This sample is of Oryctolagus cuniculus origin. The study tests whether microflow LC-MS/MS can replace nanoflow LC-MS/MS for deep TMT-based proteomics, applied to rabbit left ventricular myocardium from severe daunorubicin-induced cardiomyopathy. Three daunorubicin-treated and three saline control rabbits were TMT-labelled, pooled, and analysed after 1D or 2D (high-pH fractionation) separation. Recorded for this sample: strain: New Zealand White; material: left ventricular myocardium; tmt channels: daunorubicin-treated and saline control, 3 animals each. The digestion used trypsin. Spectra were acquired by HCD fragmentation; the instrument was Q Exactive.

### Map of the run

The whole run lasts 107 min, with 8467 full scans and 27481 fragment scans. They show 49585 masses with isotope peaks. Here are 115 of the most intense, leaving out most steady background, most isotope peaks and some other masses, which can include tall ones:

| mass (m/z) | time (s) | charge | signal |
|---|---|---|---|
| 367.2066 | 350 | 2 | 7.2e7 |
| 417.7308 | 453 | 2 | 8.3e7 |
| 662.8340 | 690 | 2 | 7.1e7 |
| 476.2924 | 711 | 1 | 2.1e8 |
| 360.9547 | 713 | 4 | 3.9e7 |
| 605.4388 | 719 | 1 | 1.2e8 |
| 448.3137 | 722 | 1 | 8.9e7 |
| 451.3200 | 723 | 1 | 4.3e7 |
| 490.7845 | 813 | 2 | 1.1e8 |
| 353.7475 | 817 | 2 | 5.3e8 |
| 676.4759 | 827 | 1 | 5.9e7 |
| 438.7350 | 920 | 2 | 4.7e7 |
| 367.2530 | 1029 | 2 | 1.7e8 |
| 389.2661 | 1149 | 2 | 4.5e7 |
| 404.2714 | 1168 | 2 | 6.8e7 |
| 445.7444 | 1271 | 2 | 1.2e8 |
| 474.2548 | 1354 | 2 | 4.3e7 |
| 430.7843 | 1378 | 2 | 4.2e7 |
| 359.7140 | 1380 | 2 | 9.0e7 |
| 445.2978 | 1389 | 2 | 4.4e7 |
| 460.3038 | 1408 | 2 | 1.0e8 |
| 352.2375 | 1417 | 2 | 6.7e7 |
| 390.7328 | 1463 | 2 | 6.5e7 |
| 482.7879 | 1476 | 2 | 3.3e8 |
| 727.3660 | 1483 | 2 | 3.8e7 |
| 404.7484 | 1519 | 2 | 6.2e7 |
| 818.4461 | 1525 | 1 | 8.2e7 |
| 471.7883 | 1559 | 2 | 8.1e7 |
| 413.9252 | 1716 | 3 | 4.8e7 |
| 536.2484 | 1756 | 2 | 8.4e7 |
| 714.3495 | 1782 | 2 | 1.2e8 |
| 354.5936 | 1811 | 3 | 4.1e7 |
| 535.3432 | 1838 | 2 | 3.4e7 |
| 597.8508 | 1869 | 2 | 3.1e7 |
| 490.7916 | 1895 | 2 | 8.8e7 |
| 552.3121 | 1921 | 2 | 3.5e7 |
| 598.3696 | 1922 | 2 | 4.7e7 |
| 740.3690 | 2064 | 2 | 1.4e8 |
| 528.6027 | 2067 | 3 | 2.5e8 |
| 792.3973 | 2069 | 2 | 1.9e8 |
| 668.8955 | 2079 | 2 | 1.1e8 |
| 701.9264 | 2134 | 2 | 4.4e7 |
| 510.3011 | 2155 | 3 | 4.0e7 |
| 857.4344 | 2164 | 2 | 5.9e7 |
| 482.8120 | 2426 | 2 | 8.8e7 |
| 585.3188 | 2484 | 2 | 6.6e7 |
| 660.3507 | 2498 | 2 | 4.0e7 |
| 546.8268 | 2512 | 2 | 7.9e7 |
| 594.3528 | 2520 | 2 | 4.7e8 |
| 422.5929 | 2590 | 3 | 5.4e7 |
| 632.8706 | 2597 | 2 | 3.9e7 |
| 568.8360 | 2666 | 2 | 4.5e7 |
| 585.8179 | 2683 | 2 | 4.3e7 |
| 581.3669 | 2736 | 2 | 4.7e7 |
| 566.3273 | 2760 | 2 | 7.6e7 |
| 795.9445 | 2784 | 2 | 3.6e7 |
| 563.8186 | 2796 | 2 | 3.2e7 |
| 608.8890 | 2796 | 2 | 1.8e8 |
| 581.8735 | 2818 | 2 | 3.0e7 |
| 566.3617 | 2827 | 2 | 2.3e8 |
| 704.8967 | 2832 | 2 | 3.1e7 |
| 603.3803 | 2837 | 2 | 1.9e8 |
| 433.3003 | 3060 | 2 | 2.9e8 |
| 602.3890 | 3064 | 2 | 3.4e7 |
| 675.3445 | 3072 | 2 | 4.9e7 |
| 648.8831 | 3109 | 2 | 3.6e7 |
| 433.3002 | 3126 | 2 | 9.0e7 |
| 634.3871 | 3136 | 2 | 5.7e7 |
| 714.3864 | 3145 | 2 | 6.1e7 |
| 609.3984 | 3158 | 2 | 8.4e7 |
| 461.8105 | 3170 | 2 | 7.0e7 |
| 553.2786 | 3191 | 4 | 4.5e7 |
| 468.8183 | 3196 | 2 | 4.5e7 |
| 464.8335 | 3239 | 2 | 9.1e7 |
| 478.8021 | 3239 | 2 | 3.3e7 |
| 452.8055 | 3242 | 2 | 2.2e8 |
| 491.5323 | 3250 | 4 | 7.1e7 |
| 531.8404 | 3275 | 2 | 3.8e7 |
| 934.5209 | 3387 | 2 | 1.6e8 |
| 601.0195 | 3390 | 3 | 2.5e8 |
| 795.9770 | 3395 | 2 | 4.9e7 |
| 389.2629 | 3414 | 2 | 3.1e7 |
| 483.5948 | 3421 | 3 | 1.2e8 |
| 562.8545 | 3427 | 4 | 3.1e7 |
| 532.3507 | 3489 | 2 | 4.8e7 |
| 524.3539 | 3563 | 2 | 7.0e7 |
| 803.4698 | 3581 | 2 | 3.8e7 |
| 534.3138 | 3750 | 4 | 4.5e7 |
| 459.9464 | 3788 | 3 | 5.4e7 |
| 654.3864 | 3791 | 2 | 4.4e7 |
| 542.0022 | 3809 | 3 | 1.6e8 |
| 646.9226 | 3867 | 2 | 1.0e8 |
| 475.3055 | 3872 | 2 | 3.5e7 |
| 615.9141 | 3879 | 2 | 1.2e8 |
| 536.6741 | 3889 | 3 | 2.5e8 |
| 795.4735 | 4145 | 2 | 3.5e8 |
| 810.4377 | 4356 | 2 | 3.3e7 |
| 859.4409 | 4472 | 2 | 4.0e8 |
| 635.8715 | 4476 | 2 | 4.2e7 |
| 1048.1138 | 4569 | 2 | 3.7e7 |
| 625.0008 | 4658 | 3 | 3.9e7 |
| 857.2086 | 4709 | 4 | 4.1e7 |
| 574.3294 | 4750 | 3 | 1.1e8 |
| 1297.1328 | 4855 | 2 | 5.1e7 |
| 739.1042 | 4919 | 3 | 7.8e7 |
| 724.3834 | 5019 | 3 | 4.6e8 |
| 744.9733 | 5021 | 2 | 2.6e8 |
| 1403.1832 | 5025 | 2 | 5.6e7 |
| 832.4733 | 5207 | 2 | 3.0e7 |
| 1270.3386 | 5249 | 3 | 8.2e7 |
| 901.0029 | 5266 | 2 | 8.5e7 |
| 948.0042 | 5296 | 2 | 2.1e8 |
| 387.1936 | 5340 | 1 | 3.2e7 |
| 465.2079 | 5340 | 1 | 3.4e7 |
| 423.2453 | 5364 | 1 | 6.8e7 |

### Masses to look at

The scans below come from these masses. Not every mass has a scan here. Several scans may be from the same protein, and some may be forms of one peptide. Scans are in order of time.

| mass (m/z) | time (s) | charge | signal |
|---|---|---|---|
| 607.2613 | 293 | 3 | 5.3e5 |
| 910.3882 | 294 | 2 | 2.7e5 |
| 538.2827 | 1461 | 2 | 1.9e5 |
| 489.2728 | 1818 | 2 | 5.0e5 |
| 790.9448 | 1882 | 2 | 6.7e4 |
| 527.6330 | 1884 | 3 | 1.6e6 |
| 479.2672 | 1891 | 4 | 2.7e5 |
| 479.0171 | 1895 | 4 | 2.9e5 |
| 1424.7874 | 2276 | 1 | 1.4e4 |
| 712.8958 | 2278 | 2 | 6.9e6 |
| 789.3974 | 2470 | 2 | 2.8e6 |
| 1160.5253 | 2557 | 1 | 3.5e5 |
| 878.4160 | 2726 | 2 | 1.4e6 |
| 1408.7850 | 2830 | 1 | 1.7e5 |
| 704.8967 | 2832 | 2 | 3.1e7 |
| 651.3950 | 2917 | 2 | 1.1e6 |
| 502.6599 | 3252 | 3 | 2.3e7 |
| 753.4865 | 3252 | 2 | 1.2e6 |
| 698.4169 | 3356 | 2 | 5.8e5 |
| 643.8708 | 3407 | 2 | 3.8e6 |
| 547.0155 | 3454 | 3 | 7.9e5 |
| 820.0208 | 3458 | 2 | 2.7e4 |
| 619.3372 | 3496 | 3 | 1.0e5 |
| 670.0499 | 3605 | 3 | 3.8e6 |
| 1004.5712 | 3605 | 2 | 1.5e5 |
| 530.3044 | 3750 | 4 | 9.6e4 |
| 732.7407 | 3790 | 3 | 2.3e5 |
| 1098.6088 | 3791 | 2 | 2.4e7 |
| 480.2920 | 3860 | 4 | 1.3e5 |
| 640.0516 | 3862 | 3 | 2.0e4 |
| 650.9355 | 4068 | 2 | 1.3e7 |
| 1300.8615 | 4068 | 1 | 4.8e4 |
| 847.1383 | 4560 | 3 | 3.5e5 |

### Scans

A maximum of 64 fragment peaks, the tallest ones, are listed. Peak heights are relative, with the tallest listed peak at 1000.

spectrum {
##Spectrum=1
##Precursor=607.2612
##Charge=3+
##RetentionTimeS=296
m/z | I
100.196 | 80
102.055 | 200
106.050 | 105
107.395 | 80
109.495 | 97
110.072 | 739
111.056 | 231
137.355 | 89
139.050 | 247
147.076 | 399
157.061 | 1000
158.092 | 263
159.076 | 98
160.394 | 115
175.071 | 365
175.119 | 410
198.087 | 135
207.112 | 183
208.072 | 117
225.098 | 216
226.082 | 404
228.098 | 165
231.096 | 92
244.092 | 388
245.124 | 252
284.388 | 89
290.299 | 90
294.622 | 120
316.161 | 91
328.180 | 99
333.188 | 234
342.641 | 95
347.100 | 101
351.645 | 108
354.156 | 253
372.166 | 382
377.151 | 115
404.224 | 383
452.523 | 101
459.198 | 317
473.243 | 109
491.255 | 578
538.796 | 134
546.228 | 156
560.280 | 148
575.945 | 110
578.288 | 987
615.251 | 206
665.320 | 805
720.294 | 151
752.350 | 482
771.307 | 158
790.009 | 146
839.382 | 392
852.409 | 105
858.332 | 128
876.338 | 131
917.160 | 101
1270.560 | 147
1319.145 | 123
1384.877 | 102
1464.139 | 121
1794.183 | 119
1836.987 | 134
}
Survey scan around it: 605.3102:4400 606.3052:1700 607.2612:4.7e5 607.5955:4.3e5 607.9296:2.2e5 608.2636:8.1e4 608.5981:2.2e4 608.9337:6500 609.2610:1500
Fragment matches:
175.119	y1
333.188	y3
404.224	y4
491.255	y5
578.288	y6
665.320	y7
752.350	y8
839.382	y9
372.166	b3
459.198	b4
546.228	b5
720.294	b7
158.092	y1-NH3
245.124	y2-NH3
316.161	y3-NH3
473.243	y5-H2O
560.280	y6-H2O
354.156	b3-H2O
615.251	b6-H2O
351.645	b7-H2O^2
876.338	b9-H2O
207.112	a2
147.076	SS-CO internal
157.061	SS-H2O internal
159.076	SA internal
175.071	SS internal
225.098	HS internal
110.072	immonium H
Plausible peptides:
* SFHSSSSSSSSSSSSAASR, 0.99

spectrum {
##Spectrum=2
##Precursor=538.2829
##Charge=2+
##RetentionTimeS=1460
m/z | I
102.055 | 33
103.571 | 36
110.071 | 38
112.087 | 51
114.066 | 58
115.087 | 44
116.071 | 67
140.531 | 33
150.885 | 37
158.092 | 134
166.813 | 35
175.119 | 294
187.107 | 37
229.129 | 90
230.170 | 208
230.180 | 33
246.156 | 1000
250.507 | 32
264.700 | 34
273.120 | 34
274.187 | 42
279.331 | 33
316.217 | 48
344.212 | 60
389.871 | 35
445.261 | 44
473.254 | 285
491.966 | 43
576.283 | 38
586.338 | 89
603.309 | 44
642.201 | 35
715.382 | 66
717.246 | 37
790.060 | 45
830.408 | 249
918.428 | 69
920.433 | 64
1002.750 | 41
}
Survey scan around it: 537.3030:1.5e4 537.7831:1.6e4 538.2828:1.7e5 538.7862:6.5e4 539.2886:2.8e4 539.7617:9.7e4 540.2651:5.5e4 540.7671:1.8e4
Fragment matches:
175.119	y1
246.156	y2
603.309	y5
344.212	b1
473.254	b2
586.338	b3
715.382	b4
830.408	b5
158.092	y1-NH3
229.129	y2-NH3
316.217	a1
445.261	a2
102.055	immonium E
112.087	immonium R-NH3
230.170	intact tag
Plausible peptides:
* [TMT6plex]-NEIEDAR, 0.99

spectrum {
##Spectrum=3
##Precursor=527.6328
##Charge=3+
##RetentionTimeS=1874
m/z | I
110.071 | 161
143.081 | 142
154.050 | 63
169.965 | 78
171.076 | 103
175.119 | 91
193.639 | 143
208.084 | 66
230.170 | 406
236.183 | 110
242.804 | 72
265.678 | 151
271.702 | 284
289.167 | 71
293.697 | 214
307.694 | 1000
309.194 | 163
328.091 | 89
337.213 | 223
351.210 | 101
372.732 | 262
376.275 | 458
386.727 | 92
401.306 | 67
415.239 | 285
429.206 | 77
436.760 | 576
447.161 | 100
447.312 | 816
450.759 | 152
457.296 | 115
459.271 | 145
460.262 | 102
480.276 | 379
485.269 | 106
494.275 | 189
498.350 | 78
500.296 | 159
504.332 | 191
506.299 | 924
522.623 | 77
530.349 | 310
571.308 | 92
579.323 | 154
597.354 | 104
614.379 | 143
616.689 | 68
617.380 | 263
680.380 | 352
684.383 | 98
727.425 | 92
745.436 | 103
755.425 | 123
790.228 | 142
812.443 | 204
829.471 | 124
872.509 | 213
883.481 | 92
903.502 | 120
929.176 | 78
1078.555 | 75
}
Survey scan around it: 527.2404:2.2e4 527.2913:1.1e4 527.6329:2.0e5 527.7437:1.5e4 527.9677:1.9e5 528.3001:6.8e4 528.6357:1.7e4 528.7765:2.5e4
Fragment matches:
376.275	y1
447.312	y2
193.639	b1^2
614.379	b3
307.694	b3^2
351.210	b4^2
386.727	b5^2
829.471	b6
415.239	b6^2
450.759	b7^2
494.275	b8^2
530.349	y3-CH4SO
289.167	y3-NH3^2
617.380	y4-CH4SO
745.436	y6-CH4SO
903.502	y8-CH4SO
597.354	b3-NH3
684.383	b4-NH3
755.425	b5-NH3
812.443	b6-NH3
883.481	b7-NH3
485.269	b8-H2O^2
506.299	precursor-CH4SO^3
230.170	intact tag
Plausible peptides:
* [TMT6plex]-RLDSAGASM[Oxidation]AK[TMT6plex], 0.99

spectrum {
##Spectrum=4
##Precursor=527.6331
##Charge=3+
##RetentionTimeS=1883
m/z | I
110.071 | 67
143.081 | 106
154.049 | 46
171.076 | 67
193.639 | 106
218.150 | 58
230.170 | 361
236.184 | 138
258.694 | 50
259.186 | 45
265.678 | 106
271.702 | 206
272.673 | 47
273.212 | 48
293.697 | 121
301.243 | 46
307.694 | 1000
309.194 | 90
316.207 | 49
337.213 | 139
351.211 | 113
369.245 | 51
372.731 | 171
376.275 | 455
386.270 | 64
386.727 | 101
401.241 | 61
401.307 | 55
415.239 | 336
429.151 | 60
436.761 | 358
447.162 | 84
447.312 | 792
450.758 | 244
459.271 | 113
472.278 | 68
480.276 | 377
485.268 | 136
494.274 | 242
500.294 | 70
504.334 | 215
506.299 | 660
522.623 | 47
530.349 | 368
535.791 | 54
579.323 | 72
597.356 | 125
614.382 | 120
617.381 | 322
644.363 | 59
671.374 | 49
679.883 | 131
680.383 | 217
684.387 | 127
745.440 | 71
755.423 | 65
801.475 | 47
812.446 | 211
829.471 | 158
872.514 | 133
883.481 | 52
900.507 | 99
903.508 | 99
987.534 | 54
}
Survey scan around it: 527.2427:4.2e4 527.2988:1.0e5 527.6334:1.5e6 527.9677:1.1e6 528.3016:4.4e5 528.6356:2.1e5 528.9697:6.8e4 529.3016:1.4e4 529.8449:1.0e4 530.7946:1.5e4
The same precursor as scan 3 and at about the same time. Shared peaks include scan 3's b4^2, b5^2, b6, b6^2, b7^2, b8^2, y1 and y2.
Fragment matches:
376.275	y1
447.312	y2
386.270	b1
193.639	b1^2
614.382	b3
307.694	b3^2
351.211	b4^2
386.727	b5^2
829.471	b6
415.239	b6^2
900.507	b7
450.758	b7^2
987.534	b8
494.274	b8^2
530.349	y3-CH4SO
617.381	y4-CH4SO
745.440	y6-CH4SO
903.508	y8-CH4SO
597.356	b3-NH3
684.387	b4-NH3
755.423	b5-NH3
812.446	b6-NH3
883.481	b7-NH3
485.268	b8-H2O^2
801.475	a6
872.514	a7
506.299	precursor-CH4SO^3
230.170	intact tag
Plausible peptides:
* [TMT6plex]-RLDSAGASM[Oxidation]AK[TMT6plex], 0.99

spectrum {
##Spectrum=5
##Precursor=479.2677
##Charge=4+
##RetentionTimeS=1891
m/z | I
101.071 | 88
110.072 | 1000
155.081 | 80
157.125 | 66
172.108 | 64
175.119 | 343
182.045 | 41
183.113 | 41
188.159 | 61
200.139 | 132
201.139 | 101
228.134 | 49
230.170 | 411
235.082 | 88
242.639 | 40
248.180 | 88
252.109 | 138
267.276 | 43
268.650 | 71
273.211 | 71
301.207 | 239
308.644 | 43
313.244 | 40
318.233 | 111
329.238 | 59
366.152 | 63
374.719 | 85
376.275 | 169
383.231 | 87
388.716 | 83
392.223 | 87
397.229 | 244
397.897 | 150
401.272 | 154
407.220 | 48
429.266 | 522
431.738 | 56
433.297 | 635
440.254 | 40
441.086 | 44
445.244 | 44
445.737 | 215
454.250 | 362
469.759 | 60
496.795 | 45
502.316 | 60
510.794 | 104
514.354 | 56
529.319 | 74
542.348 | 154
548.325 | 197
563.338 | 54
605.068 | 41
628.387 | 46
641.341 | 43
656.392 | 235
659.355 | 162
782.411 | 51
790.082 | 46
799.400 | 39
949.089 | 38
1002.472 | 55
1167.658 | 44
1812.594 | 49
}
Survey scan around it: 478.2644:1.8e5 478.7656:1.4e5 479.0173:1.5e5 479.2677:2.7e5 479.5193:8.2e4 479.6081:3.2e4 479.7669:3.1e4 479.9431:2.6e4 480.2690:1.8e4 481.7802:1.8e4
Fragment matches:
376.275	y1
433.297	y2
548.325	y3
301.207	b1
429.266	b2
542.348	b3
656.392	b4
397.229	b5^2
454.250	b6^2
510.794	b7^2
659.355	y4-NH3
388.716	b5-NH3^2
445.244	b6-H2O^2
445.737	b6-NH3^2
273.211	a1
401.272	a2
514.354	a3
200.139	IN-CO internal
228.134	IN internal
252.109	NH internal
366.152	NHN internal
101.071	immonium Q
110.072	immonium H
230.170	intact tag
Plausible peptides:
* [TMT6plex]-AQINHNIAM[Oxidation]QN[Deamidated]GK[TMT6plex], 0.85

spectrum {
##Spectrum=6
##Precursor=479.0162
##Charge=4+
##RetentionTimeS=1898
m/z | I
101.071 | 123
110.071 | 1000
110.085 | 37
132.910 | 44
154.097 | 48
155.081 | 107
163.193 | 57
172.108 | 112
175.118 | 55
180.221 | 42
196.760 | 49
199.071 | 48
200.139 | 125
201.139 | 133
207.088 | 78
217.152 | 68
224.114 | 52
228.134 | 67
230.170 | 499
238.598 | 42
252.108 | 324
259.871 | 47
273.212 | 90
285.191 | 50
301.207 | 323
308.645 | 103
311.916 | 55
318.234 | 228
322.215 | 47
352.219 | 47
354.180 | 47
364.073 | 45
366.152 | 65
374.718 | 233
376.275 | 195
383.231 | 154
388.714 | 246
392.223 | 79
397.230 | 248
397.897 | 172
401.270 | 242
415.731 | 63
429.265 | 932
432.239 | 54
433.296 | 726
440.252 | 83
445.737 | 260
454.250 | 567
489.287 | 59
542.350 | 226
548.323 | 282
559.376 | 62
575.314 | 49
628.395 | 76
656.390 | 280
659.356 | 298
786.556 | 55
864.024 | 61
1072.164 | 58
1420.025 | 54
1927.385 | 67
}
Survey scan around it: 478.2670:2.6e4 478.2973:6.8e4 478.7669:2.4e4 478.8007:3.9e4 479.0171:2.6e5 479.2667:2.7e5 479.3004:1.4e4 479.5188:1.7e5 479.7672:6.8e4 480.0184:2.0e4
Compared with scan 5, the neutral mass is about 1.01 Da lighter. Shared peaks include scan 5's b1, b2, b3, b4, b5^2, b6^2, y1 and y2.
Fragment matches:
376.275	y1
433.296	y2
217.152	y2^2
301.207	b1
429.265	b2
542.350	b3
656.390	b4
397.230	b5^2
454.250	b6^2
388.714	b5-NH3^2
445.737	b6-NH3^2
273.212	a1
401.270	a2
628.395	a4
200.139	IN-CO internal
224.114	NH-CO internal
228.134	IN internal
252.108	NH internal
366.152	NHN internal
101.071	immonium Q
110.071	immonium H
230.170	intact tag
Plausible peptides:
* [TMT6plex]-AQINHNIAM[Oxidation]QNGK[TMT6plex], 0.90

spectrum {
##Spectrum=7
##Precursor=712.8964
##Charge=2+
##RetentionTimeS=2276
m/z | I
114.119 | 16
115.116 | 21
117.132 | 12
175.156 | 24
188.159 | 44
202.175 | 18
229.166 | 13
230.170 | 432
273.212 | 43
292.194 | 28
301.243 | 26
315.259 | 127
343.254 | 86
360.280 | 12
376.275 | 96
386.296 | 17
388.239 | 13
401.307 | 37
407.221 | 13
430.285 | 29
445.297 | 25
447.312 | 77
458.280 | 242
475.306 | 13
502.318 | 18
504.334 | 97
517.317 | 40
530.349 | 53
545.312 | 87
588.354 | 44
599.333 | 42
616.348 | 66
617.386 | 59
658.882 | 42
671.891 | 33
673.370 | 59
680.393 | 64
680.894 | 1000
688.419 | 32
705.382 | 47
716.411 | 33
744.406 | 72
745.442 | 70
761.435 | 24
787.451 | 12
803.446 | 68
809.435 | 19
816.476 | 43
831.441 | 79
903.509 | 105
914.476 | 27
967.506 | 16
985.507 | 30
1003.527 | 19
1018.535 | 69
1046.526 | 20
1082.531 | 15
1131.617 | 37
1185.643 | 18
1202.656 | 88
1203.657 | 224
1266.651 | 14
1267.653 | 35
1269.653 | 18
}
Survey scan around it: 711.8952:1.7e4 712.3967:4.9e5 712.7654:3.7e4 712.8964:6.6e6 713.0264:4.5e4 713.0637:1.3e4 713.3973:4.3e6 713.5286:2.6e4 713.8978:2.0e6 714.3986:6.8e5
Relative to scan 3, this peptide measures about 156.10 Da lighter. Recurring here: that scan's y1 and y2. Shifted by that mass: that scan's b3 to 458.280 (b2 here), b6 to 673.370 (b5 here).
Fragment matches:
376.275	y1
447.312	y2
809.435	y6
967.506	y8
1082.531	y9
343.254	b1
458.280	b2
545.312	b3
616.348	b4
673.370	b5
744.406	b6
831.441	b7
530.349	y3-CH4SO
688.419	y5-CH4SO
745.442	y6-CH4SO
816.476	y7-CH4SO
903.509	y8-CH4SO
1018.535	y9-CH4SO
914.476	b8-CH4SO
985.507	b9-CH4SO
315.259	a1
430.285	a2
517.317	a3
588.354	a4
716.411	a6
803.446	a7
680.894	precursor-CH4SO^2
230.170	intact tag
Plausible peptides:
* [TMT6plex]-LDSAGASM[Oxidation]AK[TMT6plex], 0.99

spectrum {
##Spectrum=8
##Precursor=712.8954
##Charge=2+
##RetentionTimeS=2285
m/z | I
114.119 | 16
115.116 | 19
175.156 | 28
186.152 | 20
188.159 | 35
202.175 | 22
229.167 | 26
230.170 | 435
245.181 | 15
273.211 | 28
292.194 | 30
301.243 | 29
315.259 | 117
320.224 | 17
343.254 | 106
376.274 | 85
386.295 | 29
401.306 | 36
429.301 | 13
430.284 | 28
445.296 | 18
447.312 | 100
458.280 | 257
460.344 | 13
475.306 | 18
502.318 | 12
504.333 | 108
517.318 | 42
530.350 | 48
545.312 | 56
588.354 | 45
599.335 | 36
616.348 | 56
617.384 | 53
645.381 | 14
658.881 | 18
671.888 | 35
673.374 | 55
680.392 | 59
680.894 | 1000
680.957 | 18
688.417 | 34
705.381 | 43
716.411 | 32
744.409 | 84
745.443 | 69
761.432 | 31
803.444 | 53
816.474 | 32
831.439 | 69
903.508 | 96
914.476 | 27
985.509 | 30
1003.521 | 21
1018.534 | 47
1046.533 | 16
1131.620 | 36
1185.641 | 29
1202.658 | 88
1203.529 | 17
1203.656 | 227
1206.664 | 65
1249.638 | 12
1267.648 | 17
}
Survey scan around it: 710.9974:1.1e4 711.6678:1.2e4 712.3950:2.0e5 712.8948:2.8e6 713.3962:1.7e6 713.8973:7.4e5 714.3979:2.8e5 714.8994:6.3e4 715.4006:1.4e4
The same precursor as scan 7 and at about the same time. The peaks in common include scan 7's b2, b3, b4, b5, b6, b7, y1 and y2.
Fragment matches:
376.274	y1
447.312	y2
343.254	b1
458.280	b2
545.312	b3
616.348	b4
673.374	b5
744.409	b6
831.439	b7
429.301	y2-H2O
530.350	y3-CH4SO
617.384	y4-CH4SO
688.417	y5-CH4SO
745.443	y6-CH4SO
816.474	y7-CH4SO
903.508	y8-CH4SO
1018.534	y9-CH4SO
914.476	b8-CH4SO
985.509	b9-CH4SO
315.259	a1
430.284	a2
517.318	a3
588.354	a4
716.411	a6
803.444	a7
680.894	precursor-CH4SO^2
230.170	intact tag
Plausible peptides:
* [TMT6plex]-LDSAGASM[Oxidation]AK[TMT6plex], 0.99

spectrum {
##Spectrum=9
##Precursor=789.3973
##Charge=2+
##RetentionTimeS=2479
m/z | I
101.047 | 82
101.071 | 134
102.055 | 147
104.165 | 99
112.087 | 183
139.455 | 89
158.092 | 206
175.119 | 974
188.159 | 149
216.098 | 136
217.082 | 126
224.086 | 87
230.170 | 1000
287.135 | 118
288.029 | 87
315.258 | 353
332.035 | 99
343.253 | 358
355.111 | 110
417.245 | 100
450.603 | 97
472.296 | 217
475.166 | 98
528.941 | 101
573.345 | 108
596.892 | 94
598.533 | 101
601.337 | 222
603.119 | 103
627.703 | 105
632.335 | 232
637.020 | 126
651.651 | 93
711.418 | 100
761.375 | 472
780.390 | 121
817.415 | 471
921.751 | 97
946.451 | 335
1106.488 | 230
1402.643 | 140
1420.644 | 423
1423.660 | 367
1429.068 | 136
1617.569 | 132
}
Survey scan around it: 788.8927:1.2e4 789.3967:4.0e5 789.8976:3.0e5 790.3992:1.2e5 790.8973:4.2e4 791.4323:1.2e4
Fragment matches:
175.119	y1
417.245	y3
632.335	y5
761.375	y6
1106.488	y9
343.253	b1
472.296	b2
601.337	b3
817.415	b5
946.451	b6
158.092	y1-NH3
287.135	y2-NH3
315.258	a1
573.345	a3
780.390	precursor-H2O^2
216.098	SQ internal
217.082	TD internal
475.166	EETD internal
101.071	immonium Q
102.055	immonium E
112.087	immonium R-NH3
230.170	intact tag
Plausible peptides:
* [TMT6plex]-LEETDESQLER, 0.99

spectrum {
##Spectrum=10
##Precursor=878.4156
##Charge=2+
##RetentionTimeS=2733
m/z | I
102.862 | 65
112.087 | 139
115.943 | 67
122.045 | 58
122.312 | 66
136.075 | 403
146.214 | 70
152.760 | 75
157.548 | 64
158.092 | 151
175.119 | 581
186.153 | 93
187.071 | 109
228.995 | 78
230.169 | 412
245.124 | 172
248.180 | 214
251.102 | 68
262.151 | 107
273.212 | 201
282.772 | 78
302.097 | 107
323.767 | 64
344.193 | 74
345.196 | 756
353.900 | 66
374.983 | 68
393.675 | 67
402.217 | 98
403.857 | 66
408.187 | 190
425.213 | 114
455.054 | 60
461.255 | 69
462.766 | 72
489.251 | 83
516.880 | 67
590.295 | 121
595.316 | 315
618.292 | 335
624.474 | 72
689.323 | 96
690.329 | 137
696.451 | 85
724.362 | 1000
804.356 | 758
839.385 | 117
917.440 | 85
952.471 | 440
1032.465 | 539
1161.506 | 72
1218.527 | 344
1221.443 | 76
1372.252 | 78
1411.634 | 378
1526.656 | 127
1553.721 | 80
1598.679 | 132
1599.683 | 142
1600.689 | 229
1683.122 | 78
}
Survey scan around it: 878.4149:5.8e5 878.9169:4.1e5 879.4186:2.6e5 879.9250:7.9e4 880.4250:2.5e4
Fragment matches:
175.119	y1
262.151	y2
425.213	y3
595.316	y5
724.362	y6
839.385	y7
952.471	y8
1411.634	y13
345.196	b1
402.217	b2
489.251	b3
618.292	b4
689.323	b5
804.356	b6
917.440	b7
1032.465	b8
1161.506	b9
1218.527	b10
158.092	y1-NH3
245.124	y2-NH3
408.187	y3-NH3
461.255	a3
590.295	a4
187.071	AD internal
251.102	YS internal
302.097	DEG internal
112.087	immonium R-NH3
136.075	immonium Y
230.169	intact tag
Plausible peptides:
* [TMT6plex]-N[Deamidated]GSEADIDEGLYSR, 0.99

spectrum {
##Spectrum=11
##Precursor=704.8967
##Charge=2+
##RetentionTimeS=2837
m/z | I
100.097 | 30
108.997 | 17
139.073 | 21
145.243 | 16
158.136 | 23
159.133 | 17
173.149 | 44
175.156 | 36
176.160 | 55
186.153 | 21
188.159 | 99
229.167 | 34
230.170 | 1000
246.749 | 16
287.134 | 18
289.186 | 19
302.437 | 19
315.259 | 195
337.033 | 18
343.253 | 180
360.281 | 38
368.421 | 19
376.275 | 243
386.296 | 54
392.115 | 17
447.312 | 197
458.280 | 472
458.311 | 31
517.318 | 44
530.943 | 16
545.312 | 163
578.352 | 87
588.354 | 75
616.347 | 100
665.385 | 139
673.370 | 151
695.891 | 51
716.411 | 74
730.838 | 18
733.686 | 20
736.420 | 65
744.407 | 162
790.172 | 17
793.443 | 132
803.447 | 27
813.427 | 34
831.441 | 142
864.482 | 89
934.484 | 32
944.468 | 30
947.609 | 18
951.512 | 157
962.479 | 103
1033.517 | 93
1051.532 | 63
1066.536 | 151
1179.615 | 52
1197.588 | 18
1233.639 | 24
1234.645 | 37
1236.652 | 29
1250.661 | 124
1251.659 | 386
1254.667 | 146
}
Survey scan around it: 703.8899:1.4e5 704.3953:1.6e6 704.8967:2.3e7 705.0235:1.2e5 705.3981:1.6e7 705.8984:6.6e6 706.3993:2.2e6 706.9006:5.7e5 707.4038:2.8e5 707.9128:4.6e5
Against scan 8, this peptide measures about 16.00 Da lighter. Recurring here: scan 8's b2, b3, b4, b5, b6, b7, y1 and y2.
Fragment matches:
376.275	y1
447.312	y2
578.352	y3
665.385	y4
736.420	y5
793.443	y6
864.482	y7
951.512	y8
1066.536	y9
343.253	b1
458.280	b2
545.312	b3
616.347	b4
673.370	b5
744.407	b6
831.441	b7
962.479	b8
1033.517	b9
934.484	y8-NH3
813.427	b7-H2O
944.468	b8-H2O
315.259	a1
517.318	a3
588.354	a4
716.411	a6
803.447	a7
695.891	precursor-H2O^2
287.134	SAGA internal
230.170	intact tag
Plausible peptides:
* [TMT6plex]-LDSAGASMAK[TMT6plex], 0.99

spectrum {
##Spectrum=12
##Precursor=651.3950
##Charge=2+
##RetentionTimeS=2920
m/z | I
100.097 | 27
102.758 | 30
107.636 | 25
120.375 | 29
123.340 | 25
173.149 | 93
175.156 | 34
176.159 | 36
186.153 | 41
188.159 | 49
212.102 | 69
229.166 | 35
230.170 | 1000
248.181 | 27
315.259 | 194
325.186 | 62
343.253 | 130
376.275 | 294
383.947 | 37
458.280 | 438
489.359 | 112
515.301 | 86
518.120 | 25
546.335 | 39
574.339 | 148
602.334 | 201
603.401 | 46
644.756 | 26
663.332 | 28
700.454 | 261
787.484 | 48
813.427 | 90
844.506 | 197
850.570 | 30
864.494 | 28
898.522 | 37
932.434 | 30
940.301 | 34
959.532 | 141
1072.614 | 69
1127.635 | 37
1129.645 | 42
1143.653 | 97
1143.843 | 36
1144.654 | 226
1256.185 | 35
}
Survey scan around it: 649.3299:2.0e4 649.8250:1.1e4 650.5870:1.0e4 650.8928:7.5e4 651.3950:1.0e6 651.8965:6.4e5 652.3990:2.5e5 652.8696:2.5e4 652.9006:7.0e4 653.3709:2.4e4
Fragment matches:
376.275	y1
489.359	y2
603.401	y3
700.454	y4
787.484	y5
844.506	y6
959.532	y7
343.253	b1
458.280	b2
515.301	b3
602.334	b4
813.427	b6
315.259	a1
574.339	a4
212.102	PN internal
325.186	PNL internal
230.170	intact tag
Plausible peptides:
* [TMT6plex]-IDGSPNLK[TMT6plex], 0.99

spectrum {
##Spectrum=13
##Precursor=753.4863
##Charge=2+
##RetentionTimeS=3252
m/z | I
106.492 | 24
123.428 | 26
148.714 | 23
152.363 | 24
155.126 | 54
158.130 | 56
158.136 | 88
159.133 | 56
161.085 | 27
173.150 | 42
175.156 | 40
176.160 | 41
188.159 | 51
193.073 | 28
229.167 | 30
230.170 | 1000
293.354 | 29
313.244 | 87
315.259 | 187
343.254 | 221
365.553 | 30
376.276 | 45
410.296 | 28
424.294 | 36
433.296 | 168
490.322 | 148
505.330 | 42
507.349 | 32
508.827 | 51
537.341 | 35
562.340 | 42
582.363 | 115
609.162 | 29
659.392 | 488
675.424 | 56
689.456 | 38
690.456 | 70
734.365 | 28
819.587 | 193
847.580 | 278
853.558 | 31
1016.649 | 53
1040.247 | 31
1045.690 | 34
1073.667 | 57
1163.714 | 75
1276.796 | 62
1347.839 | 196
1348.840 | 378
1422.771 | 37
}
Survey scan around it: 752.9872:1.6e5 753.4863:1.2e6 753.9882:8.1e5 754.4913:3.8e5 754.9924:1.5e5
Fragment matches:
376.276	y1
433.296	y2
562.340	y3
659.392	y4
1016.649	y5
508.827	y5^2
1163.714	y6
582.363	y6^2
343.254	b1
490.322	b2
847.580	b3
1073.667	b5
537.341	b5^2
315.259	a1
819.587	a3
505.330	FK[TMT6plex] internal
230.170	intact tag
Plausible peptides:
* [TMT6plex]-LFK[TMT6plex]PEGK[TMT6plex], 0.99

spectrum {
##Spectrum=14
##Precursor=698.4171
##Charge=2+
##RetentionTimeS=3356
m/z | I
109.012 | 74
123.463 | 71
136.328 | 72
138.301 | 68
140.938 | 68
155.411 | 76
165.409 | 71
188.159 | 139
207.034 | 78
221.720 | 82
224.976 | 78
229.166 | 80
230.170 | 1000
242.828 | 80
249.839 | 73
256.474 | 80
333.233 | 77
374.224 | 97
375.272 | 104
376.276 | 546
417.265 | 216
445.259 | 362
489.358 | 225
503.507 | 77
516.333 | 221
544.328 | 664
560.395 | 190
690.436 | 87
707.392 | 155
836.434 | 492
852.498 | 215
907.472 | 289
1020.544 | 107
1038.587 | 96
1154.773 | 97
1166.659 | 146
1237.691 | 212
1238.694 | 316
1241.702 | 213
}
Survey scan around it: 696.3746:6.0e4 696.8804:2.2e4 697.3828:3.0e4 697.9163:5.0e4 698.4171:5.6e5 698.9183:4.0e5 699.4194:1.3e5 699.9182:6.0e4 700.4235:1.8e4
Fragment matches:
376.276	y1
489.358	y2
560.395	y3
852.498	y5
374.224	b2
445.259	b3
544.328	b4
707.392	b5
836.434	b6
907.472	b7
1020.544	b8
417.265	a3
516.333	a4
230.170	intact tag
Plausible peptides:
* [TMT6plex]-GSAVYEALK[TMT6plex], 0.99

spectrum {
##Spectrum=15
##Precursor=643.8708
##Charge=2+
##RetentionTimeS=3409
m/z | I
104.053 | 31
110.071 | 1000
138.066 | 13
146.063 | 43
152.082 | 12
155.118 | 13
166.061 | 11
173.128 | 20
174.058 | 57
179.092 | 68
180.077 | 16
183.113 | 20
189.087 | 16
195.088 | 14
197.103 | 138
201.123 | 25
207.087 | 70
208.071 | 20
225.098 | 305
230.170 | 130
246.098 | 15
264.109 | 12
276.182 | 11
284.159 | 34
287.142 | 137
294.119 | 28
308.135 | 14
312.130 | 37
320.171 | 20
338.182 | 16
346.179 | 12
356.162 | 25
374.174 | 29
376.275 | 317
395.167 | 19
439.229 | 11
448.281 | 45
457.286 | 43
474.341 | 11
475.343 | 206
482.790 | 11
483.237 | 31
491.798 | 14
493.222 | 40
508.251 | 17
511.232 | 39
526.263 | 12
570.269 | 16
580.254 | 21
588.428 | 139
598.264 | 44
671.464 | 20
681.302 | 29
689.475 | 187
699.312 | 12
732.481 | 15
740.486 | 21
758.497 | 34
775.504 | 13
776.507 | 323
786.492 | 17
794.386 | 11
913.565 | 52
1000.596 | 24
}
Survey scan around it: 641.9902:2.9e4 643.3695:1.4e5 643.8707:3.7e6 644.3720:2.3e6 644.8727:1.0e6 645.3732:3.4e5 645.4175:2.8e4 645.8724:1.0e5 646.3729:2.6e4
Fragment matches:
376.275	y1
475.343	y2
588.428	y3
689.475	y4
776.507	y5
913.565	y6
457.286	y6^2
1000.596	y7
174.058	b1
287.142	b2
374.174	b3
511.232	b4
598.264	b5
699.312	b6
671.464	y4-H2O
758.497	y5-H2O
448.281	y6-H2O^2
491.798	y7-H2O^2
356.162	b3-H2O
493.222	b4-H2O
580.254	b5-H2O
681.302	b6-H2O
794.386	b7-H2O
146.063	a1
346.179	a3
483.237	a4
570.269	a5
173.128	LS-CO internal
183.113	LS-H2O internal
189.087	ST internal
197.103	SH-CO internal
201.123	LS internal
207.087	SH-H2O internal
225.098	SH internal
294.119	SHS-H2O internal
312.130	SHS internal
320.171	LSH-H2O internal
338.182	LSH internal
439.229	HSTL internal
104.053	immonium M
110.071	immonium H
230.170	intact tag
Plausible peptides:
* [Acetyl]-MLSHSTLVK[TMT6plex], 0.99

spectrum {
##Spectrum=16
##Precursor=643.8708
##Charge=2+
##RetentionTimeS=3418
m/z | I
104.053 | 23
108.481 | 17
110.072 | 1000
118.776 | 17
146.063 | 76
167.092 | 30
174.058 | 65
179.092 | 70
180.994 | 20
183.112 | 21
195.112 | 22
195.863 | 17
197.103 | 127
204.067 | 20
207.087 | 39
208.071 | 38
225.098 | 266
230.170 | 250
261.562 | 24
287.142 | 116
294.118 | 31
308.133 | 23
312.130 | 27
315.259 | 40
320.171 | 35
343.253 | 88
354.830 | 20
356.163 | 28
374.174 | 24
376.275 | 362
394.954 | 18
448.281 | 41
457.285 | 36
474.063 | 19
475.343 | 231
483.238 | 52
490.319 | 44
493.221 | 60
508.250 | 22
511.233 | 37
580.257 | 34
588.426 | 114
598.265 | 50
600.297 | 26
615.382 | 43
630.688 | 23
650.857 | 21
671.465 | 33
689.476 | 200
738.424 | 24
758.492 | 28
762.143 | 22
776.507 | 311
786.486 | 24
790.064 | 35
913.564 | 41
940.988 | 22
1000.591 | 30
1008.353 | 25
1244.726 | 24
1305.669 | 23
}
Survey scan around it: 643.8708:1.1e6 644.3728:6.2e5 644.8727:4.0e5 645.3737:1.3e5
The same precursor as scan 15 and at about the same time. Shared peaks include that scan's y1, y2, y3, y4, y5, y6, y6^2 and y7.
Fragment matches:
376.275	y1
475.343	y2
588.426	y3
689.476	y4
776.507	y5
913.564	y6
457.285	y6^2
1000.591	y7
174.058	b1
287.142	b2
374.174	b3
511.233	b4
598.265	b5
671.465	y4-H2O
758.492	y5-H2O
448.281	y6-H2O^2
356.163	b3-H2O
493.221	b4-H2O
580.257	b5-H2O
146.063	a1
483.238	a4
197.103	SH-CO internal
207.087	SH-H2O internal
225.098	SH internal
294.118	SHS-H2O internal
312.130	SHS internal
104.053	immonium M
110.072	immonium H
230.170	intact tag
Plausible peptides:
* [Acetyl]-MLSHSTLVK[TMT6plex], 0.99

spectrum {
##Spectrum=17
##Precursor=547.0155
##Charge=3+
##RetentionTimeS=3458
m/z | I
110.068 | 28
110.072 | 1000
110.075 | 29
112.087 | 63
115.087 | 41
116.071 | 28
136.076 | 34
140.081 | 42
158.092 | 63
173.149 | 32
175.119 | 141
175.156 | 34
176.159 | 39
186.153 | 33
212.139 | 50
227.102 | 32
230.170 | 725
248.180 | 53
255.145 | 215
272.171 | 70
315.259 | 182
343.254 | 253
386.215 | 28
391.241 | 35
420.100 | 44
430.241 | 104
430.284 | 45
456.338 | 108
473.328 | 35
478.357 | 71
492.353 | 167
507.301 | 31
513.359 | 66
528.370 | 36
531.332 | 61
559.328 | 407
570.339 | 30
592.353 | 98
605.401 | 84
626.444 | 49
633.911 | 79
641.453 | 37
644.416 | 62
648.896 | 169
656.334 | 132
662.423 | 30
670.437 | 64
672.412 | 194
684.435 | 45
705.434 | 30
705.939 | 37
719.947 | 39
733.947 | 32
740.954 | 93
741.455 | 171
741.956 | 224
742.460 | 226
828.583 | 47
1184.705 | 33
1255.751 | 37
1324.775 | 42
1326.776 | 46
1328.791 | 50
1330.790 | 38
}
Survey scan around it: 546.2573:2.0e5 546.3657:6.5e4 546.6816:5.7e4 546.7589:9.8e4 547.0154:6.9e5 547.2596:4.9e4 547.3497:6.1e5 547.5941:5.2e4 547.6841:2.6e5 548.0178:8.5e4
Fragment matches:
175.119	y1
272.171	y2
430.241	y4
656.334	y6
507.301	y7^2
592.353	y9^2
648.896	y10^2
343.254	b1
456.338	b2
513.359	b3
626.444	b4
492.353	b5^2
605.401	b7^2
633.911	b8^2
684.435	b9^2
158.092	y1-NH3
255.145	y2-NH3
315.259	a1
528.370	GLK[TMT6plex] internal
641.453	IGLK[TMT6plex] internal
112.087	immonium R-NH3
230.170	intact tag
Plausible peptides:
* [TMT6plex]-IIGLK[TMT6plex]PEGTPR, 0.99

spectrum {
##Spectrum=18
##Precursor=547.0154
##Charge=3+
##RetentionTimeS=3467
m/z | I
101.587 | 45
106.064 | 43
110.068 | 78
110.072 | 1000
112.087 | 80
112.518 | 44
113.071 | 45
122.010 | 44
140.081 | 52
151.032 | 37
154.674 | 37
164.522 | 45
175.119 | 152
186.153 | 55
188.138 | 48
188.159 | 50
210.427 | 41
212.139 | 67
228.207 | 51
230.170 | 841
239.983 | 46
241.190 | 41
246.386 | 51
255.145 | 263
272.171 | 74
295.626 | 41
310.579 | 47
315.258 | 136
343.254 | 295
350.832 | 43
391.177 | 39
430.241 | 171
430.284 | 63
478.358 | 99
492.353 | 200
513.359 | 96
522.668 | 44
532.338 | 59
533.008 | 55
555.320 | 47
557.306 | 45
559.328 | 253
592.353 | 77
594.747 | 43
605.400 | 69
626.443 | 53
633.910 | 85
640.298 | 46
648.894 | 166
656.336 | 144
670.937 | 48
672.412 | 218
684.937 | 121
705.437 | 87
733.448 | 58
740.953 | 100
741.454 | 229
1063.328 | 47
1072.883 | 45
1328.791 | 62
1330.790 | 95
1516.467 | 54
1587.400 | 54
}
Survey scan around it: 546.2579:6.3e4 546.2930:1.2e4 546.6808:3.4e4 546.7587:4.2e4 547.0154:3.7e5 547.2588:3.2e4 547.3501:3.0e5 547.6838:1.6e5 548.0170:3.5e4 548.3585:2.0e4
Same precursor as scan 17 and at about the same time. The peaks in common include scan 17's b7^2, b8^2, y1, y2, y4, y6, y9^2 and y10^2.
Fragment matches:
175.119	y1
272.171	y2
430.241	y4
656.336	y6
592.353	y9^2
648.894	y10^2
343.254	b1
513.359	b3
626.443	b4
492.353	b5^2
605.400	b7^2
633.910	b8^2
255.145	y2-NH3
315.258	a1
112.087	immonium R-NH3
230.170	intact tag
Plausible peptides:
* [TMT6plex]-IIGLK[TMT6plex]PEGTPR, 0.99

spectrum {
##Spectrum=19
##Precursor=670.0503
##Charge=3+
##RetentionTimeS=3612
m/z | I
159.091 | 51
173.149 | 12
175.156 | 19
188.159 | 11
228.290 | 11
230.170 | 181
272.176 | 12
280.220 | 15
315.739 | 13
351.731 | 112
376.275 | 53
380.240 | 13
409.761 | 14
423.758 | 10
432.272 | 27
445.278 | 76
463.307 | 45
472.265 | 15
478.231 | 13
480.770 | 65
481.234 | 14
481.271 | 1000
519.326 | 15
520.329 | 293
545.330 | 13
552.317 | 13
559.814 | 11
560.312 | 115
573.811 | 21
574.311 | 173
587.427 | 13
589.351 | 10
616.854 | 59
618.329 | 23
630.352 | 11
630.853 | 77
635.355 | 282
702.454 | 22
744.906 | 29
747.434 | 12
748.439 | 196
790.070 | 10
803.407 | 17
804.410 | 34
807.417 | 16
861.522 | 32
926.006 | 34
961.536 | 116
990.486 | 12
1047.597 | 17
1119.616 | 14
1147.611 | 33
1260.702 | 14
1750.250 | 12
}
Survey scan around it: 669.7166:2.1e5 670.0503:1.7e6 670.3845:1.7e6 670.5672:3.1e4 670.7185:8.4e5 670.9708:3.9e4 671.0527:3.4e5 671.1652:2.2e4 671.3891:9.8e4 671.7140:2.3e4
Fragment matches:
376.275	y1
463.307	y2
520.329	y3
635.355	y4
748.439	y5
861.522	y6
1047.597	y7
587.427	b1
702.454	b2
351.731	b2^2
380.240	b3^2
423.758	b4^2
961.536	b5
481.271	b5^2
1147.611	b6
574.311	b6^2
1260.702	b7
630.853	b7^2
744.906	b9^2
618.329	y4-NH3
472.265	b5-H2O^2
1119.616	a6
159.091	immonium W
230.170	intact tag
Plausible peptides:
* [TMT6plex]-K[TMT6plex]DGSDWILN[Deamidated]GSK[TMT6plex], 0.99

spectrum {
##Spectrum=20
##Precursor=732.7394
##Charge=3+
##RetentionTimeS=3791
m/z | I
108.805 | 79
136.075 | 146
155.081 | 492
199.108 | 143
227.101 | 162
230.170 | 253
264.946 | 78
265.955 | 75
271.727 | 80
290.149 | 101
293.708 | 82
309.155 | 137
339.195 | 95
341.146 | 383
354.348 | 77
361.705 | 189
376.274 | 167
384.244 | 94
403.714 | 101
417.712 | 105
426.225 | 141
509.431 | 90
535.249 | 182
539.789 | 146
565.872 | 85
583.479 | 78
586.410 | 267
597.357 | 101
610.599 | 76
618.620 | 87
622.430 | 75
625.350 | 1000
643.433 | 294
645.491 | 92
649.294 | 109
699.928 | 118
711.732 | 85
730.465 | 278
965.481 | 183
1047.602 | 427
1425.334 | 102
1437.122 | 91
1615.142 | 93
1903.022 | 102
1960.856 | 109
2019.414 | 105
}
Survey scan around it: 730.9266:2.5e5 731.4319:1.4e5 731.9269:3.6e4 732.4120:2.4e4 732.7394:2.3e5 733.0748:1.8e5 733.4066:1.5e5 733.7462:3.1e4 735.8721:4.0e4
Fragment matches:
376.274	y1
586.410	y3
293.708	y3^2
643.433	y4
730.465	y5
1047.602	y8
625.350	b4
965.481	b7
597.357	a4
309.155	PPN internal
341.146	NPE internal
535.249	PPNPE internal
649.294	PPNPEN internal
136.075	immonium Y
230.170	intact tag
Plausible peptides:
* [TMT6plex]-SPPNPENIAPGYSGPLK[TMT6plex], 0.90

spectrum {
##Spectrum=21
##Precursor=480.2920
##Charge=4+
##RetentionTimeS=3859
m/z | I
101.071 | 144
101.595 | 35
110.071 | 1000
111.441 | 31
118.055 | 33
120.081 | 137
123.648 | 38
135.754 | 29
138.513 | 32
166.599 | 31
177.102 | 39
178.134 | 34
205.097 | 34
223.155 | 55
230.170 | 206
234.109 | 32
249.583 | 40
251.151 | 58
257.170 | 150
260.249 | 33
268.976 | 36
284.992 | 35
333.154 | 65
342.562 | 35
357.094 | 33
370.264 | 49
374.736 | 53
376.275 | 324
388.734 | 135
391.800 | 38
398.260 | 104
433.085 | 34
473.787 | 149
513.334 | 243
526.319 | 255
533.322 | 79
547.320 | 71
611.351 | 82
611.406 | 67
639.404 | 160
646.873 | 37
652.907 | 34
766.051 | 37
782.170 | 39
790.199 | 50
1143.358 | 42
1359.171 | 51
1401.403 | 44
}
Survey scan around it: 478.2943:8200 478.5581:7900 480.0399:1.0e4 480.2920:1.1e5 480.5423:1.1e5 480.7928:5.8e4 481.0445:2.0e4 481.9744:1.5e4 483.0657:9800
Fragment matches:
376.275	y1
513.334	y2
257.170	y2^2
398.260	b2
526.319	b3
639.404	b4
388.734	b5^2
473.787	b7^2
547.320	b8^2
611.351	b9^2
646.873	b10^2
370.264	a2
611.406	a4
177.102	GF-CO internal
205.097	GF internal
223.155	LH-CO internal
251.151	LH internal
333.154	GFQ internal
101.071	immonium Q
110.071	immonium H
120.081	immonium F
230.170	intact tag
Plausible peptides:
* [TMT6plex]-PAQLHIGFQALHK[TMT6plex], 0.99

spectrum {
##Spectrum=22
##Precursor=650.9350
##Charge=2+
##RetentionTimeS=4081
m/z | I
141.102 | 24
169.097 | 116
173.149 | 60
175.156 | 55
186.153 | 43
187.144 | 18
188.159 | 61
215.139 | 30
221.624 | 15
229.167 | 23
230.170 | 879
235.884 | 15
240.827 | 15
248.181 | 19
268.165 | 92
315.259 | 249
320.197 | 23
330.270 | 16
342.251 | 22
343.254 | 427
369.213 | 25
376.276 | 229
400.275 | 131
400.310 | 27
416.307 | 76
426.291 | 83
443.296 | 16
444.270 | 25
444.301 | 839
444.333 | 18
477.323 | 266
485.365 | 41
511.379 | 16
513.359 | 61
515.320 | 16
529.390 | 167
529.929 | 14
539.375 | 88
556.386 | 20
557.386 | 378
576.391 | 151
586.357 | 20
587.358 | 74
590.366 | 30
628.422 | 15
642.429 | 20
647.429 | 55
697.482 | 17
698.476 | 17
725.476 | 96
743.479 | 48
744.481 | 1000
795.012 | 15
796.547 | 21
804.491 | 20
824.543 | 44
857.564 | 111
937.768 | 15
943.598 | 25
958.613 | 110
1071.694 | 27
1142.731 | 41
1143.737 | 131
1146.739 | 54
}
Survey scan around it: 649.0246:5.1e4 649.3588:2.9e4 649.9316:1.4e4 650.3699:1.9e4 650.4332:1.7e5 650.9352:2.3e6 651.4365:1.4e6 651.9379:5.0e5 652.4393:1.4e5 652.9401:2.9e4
Fragment matches:
376.276	y1
477.323	y2
576.391	y3
647.429	y4
744.481	y5
857.564	y6
958.613	y7
343.254	b1
444.301	b2
557.386	b3
725.476	b5
824.543	b6
426.291	b2-H2O
539.375	b3-H2O
315.259	a1
416.307	a2
529.390	a3
697.482	a5
796.547	a6
141.102	PA-CO internal
169.097	PA internal
187.144	TI-CO internal
215.139	TI internal
268.165	PAV internal
369.213	PAVT internal
230.170	intact tag
Plausible peptides:
* [TMT6plex]-LTIPAVTK[TMT6plex], 0.99

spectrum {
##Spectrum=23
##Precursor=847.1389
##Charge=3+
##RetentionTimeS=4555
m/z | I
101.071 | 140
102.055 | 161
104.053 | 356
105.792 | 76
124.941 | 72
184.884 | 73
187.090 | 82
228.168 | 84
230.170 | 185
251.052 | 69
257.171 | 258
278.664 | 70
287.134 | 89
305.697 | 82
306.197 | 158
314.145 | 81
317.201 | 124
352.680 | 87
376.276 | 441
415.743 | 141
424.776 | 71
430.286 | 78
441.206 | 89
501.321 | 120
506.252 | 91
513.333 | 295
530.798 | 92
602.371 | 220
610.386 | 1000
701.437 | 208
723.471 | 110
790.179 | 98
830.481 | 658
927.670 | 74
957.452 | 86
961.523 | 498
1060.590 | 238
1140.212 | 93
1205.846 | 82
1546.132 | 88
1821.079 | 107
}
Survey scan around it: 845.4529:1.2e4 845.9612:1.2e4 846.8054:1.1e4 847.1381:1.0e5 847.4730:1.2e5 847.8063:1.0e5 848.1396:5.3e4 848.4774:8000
Fragment matches:
376.276	y1
513.333	y2
257.171	y2^2
610.386	y3
305.697	y3^2
723.471	y4
317.201	b1
430.286	b2
501.321	b3
602.371	b4
701.437	b5
830.481	b6
961.523	b7
1060.590	b8
287.134	TGQ internal
314.145	GQQ internal
101.071	immonium Q
102.055	immonium E
104.053	immonium M
230.170	intact tag
Plausible peptides:
* [TMT6plex]-SIATVEMVVDGATGQQLPHK[TMT6plex], 0.99

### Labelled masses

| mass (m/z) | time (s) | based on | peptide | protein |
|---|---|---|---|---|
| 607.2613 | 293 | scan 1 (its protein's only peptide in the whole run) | SFHSSSSSSSSSSSSAASR | HSPB7 (rests on one peptide) |
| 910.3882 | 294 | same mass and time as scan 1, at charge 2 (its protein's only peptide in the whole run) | SFHSSSSSSSSSSSSAASR | HSPB7 (rests on one peptide) |
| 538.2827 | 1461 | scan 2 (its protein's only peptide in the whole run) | [TMT6plex]-NEIEDAR | NUDT12 (rests on one peptide) |
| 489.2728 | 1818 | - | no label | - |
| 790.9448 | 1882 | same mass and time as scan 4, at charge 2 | [TMT6plex]-RLDSAGASM[Oxidation]AK[TMT6plex] | KANSL1L |
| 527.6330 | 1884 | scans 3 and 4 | [TMT6plex]-RLDSAGASM[Oxidation]AK[TMT6plex] | KANSL1L |
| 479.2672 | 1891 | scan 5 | [TMT6plex]-AQINHNIAM[Oxidation]QN[Deamidated]GK[TMT6plex] | MYOZ2 |
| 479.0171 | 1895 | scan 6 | [TMT6plex]-AQINHNIAM[Oxidation]QNGK[TMT6plex] | MYOZ2 |
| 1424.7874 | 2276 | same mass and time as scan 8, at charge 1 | [TMT6plex]-LDSAGASM[Oxidation]AK[TMT6plex] | KANSL1L |
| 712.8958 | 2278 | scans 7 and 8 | [TMT6plex]-LDSAGASM[Oxidation]AK[TMT6plex] | KANSL1L |
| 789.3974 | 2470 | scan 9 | [TMT6plex]-LEETDESQLER | titin |
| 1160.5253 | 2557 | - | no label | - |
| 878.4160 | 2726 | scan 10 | [TMT6plex]-N[Deamidated]GSEADIDEGLYSR | UBA1 |
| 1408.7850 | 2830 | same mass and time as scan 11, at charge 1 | [TMT6plex]-LDSAGASMAK[TMT6plex] | KANSL1L |
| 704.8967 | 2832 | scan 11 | [TMT6plex]-LDSAGASMAK[TMT6plex] | KANSL1L |
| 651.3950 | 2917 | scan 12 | [TMT6plex]-IDGSPNLK[TMT6plex] | ATP1B3 |
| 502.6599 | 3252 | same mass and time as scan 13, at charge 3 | [TMT6plex]-LFK[TMT6plex]PEGK[TMT6plex] | MYOZ2 |
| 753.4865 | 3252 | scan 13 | [TMT6plex]-LFK[TMT6plex]PEGK[TMT6plex] | MYOZ2 |
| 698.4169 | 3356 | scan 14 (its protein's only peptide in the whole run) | [TMT6plex]-GSAVYEALK[TMT6plex] | LYPLAL1 (rests on one peptide) |
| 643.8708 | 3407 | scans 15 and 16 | [Acetyl]-MLSHSTLVK[TMT6plex] | MYOZ2 |
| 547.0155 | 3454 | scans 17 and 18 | [TMT6plex]-IIGLK[TMT6plex]PEGTPR | ATP1B3 |
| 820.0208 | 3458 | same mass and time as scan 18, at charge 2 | [TMT6plex]-IIGLK[TMT6plex]PEGTPR | ATP1B3 |
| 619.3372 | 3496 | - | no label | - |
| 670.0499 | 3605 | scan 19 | [TMT6plex]-K[TMT6plex]DGSDWILN[Deamidated]GSK[TMT6plex] | KANSL1L |
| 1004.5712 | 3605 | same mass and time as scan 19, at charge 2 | [TMT6plex]-K[TMT6plex]DGSDWILN[Deamidated]GSK[TMT6plex] | KANSL1L |
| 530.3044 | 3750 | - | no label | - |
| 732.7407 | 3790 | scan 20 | [TMT6plex]-SPPNPENIAPGYSGPLK[TMT6plex] | MYOZ2 |
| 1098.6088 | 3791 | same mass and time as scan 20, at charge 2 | [TMT6plex]-SPPNPENIAPGYSGPLK[TMT6plex] | MYOZ2 |
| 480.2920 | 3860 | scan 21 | [TMT6plex]-PAQLHIGFQALHK[TMT6plex] | UBA1 |
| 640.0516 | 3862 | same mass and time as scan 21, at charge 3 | [TMT6plex]-PAQLHIGFQALHK[TMT6plex] | UBA1 |
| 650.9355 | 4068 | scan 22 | [TMT6plex]-LTIPAVTK[TMT6plex] | titin |
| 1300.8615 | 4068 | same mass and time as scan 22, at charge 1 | [TMT6plex]-LTIPAVTK[TMT6plex] | titin |
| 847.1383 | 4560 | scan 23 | [TMT6plex]-SIATVEMVVDGATGQQLPHK[TMT6plex] | titin |

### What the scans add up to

- Scans 3, 4, 7, 8, 11 and 19: 3 peptides of KAT8 regulatory NSL complex subunit 1 like (KANSL1L, G1SRD2). These scans cover residues 190-201 and 325-335 of its 396 residues.
- Scans 5, 6, 13, 15, 16 and 20: 4 peptides of Myozenin 2 (MYOZ2, G1SW85). These scans cover residues 1-9, 79-91, 116-132 and 170-176 of its 264 residues.
- Scans 9, 22 and 23: 3 peptides of Titin (titin, O97791). These scans cover residues 65-72, 233-252 and 1390-1400 of its 2000 residues.
- Scans 10 and 21: 2 peptides of Ubiquitin-like modifier-activating enzyme 1 (UBA1, Q29504). These scans cover residues 44-57 and 326-338 of its 1058 residues.
- Scans 12, 17 and 18: 2 peptides of Sodium/potassium-transporting ATPase subunit beta-3 (ATP1B3, Q9GLC3). These scans cover residues 178-188 and 252-259 of its 279 residues.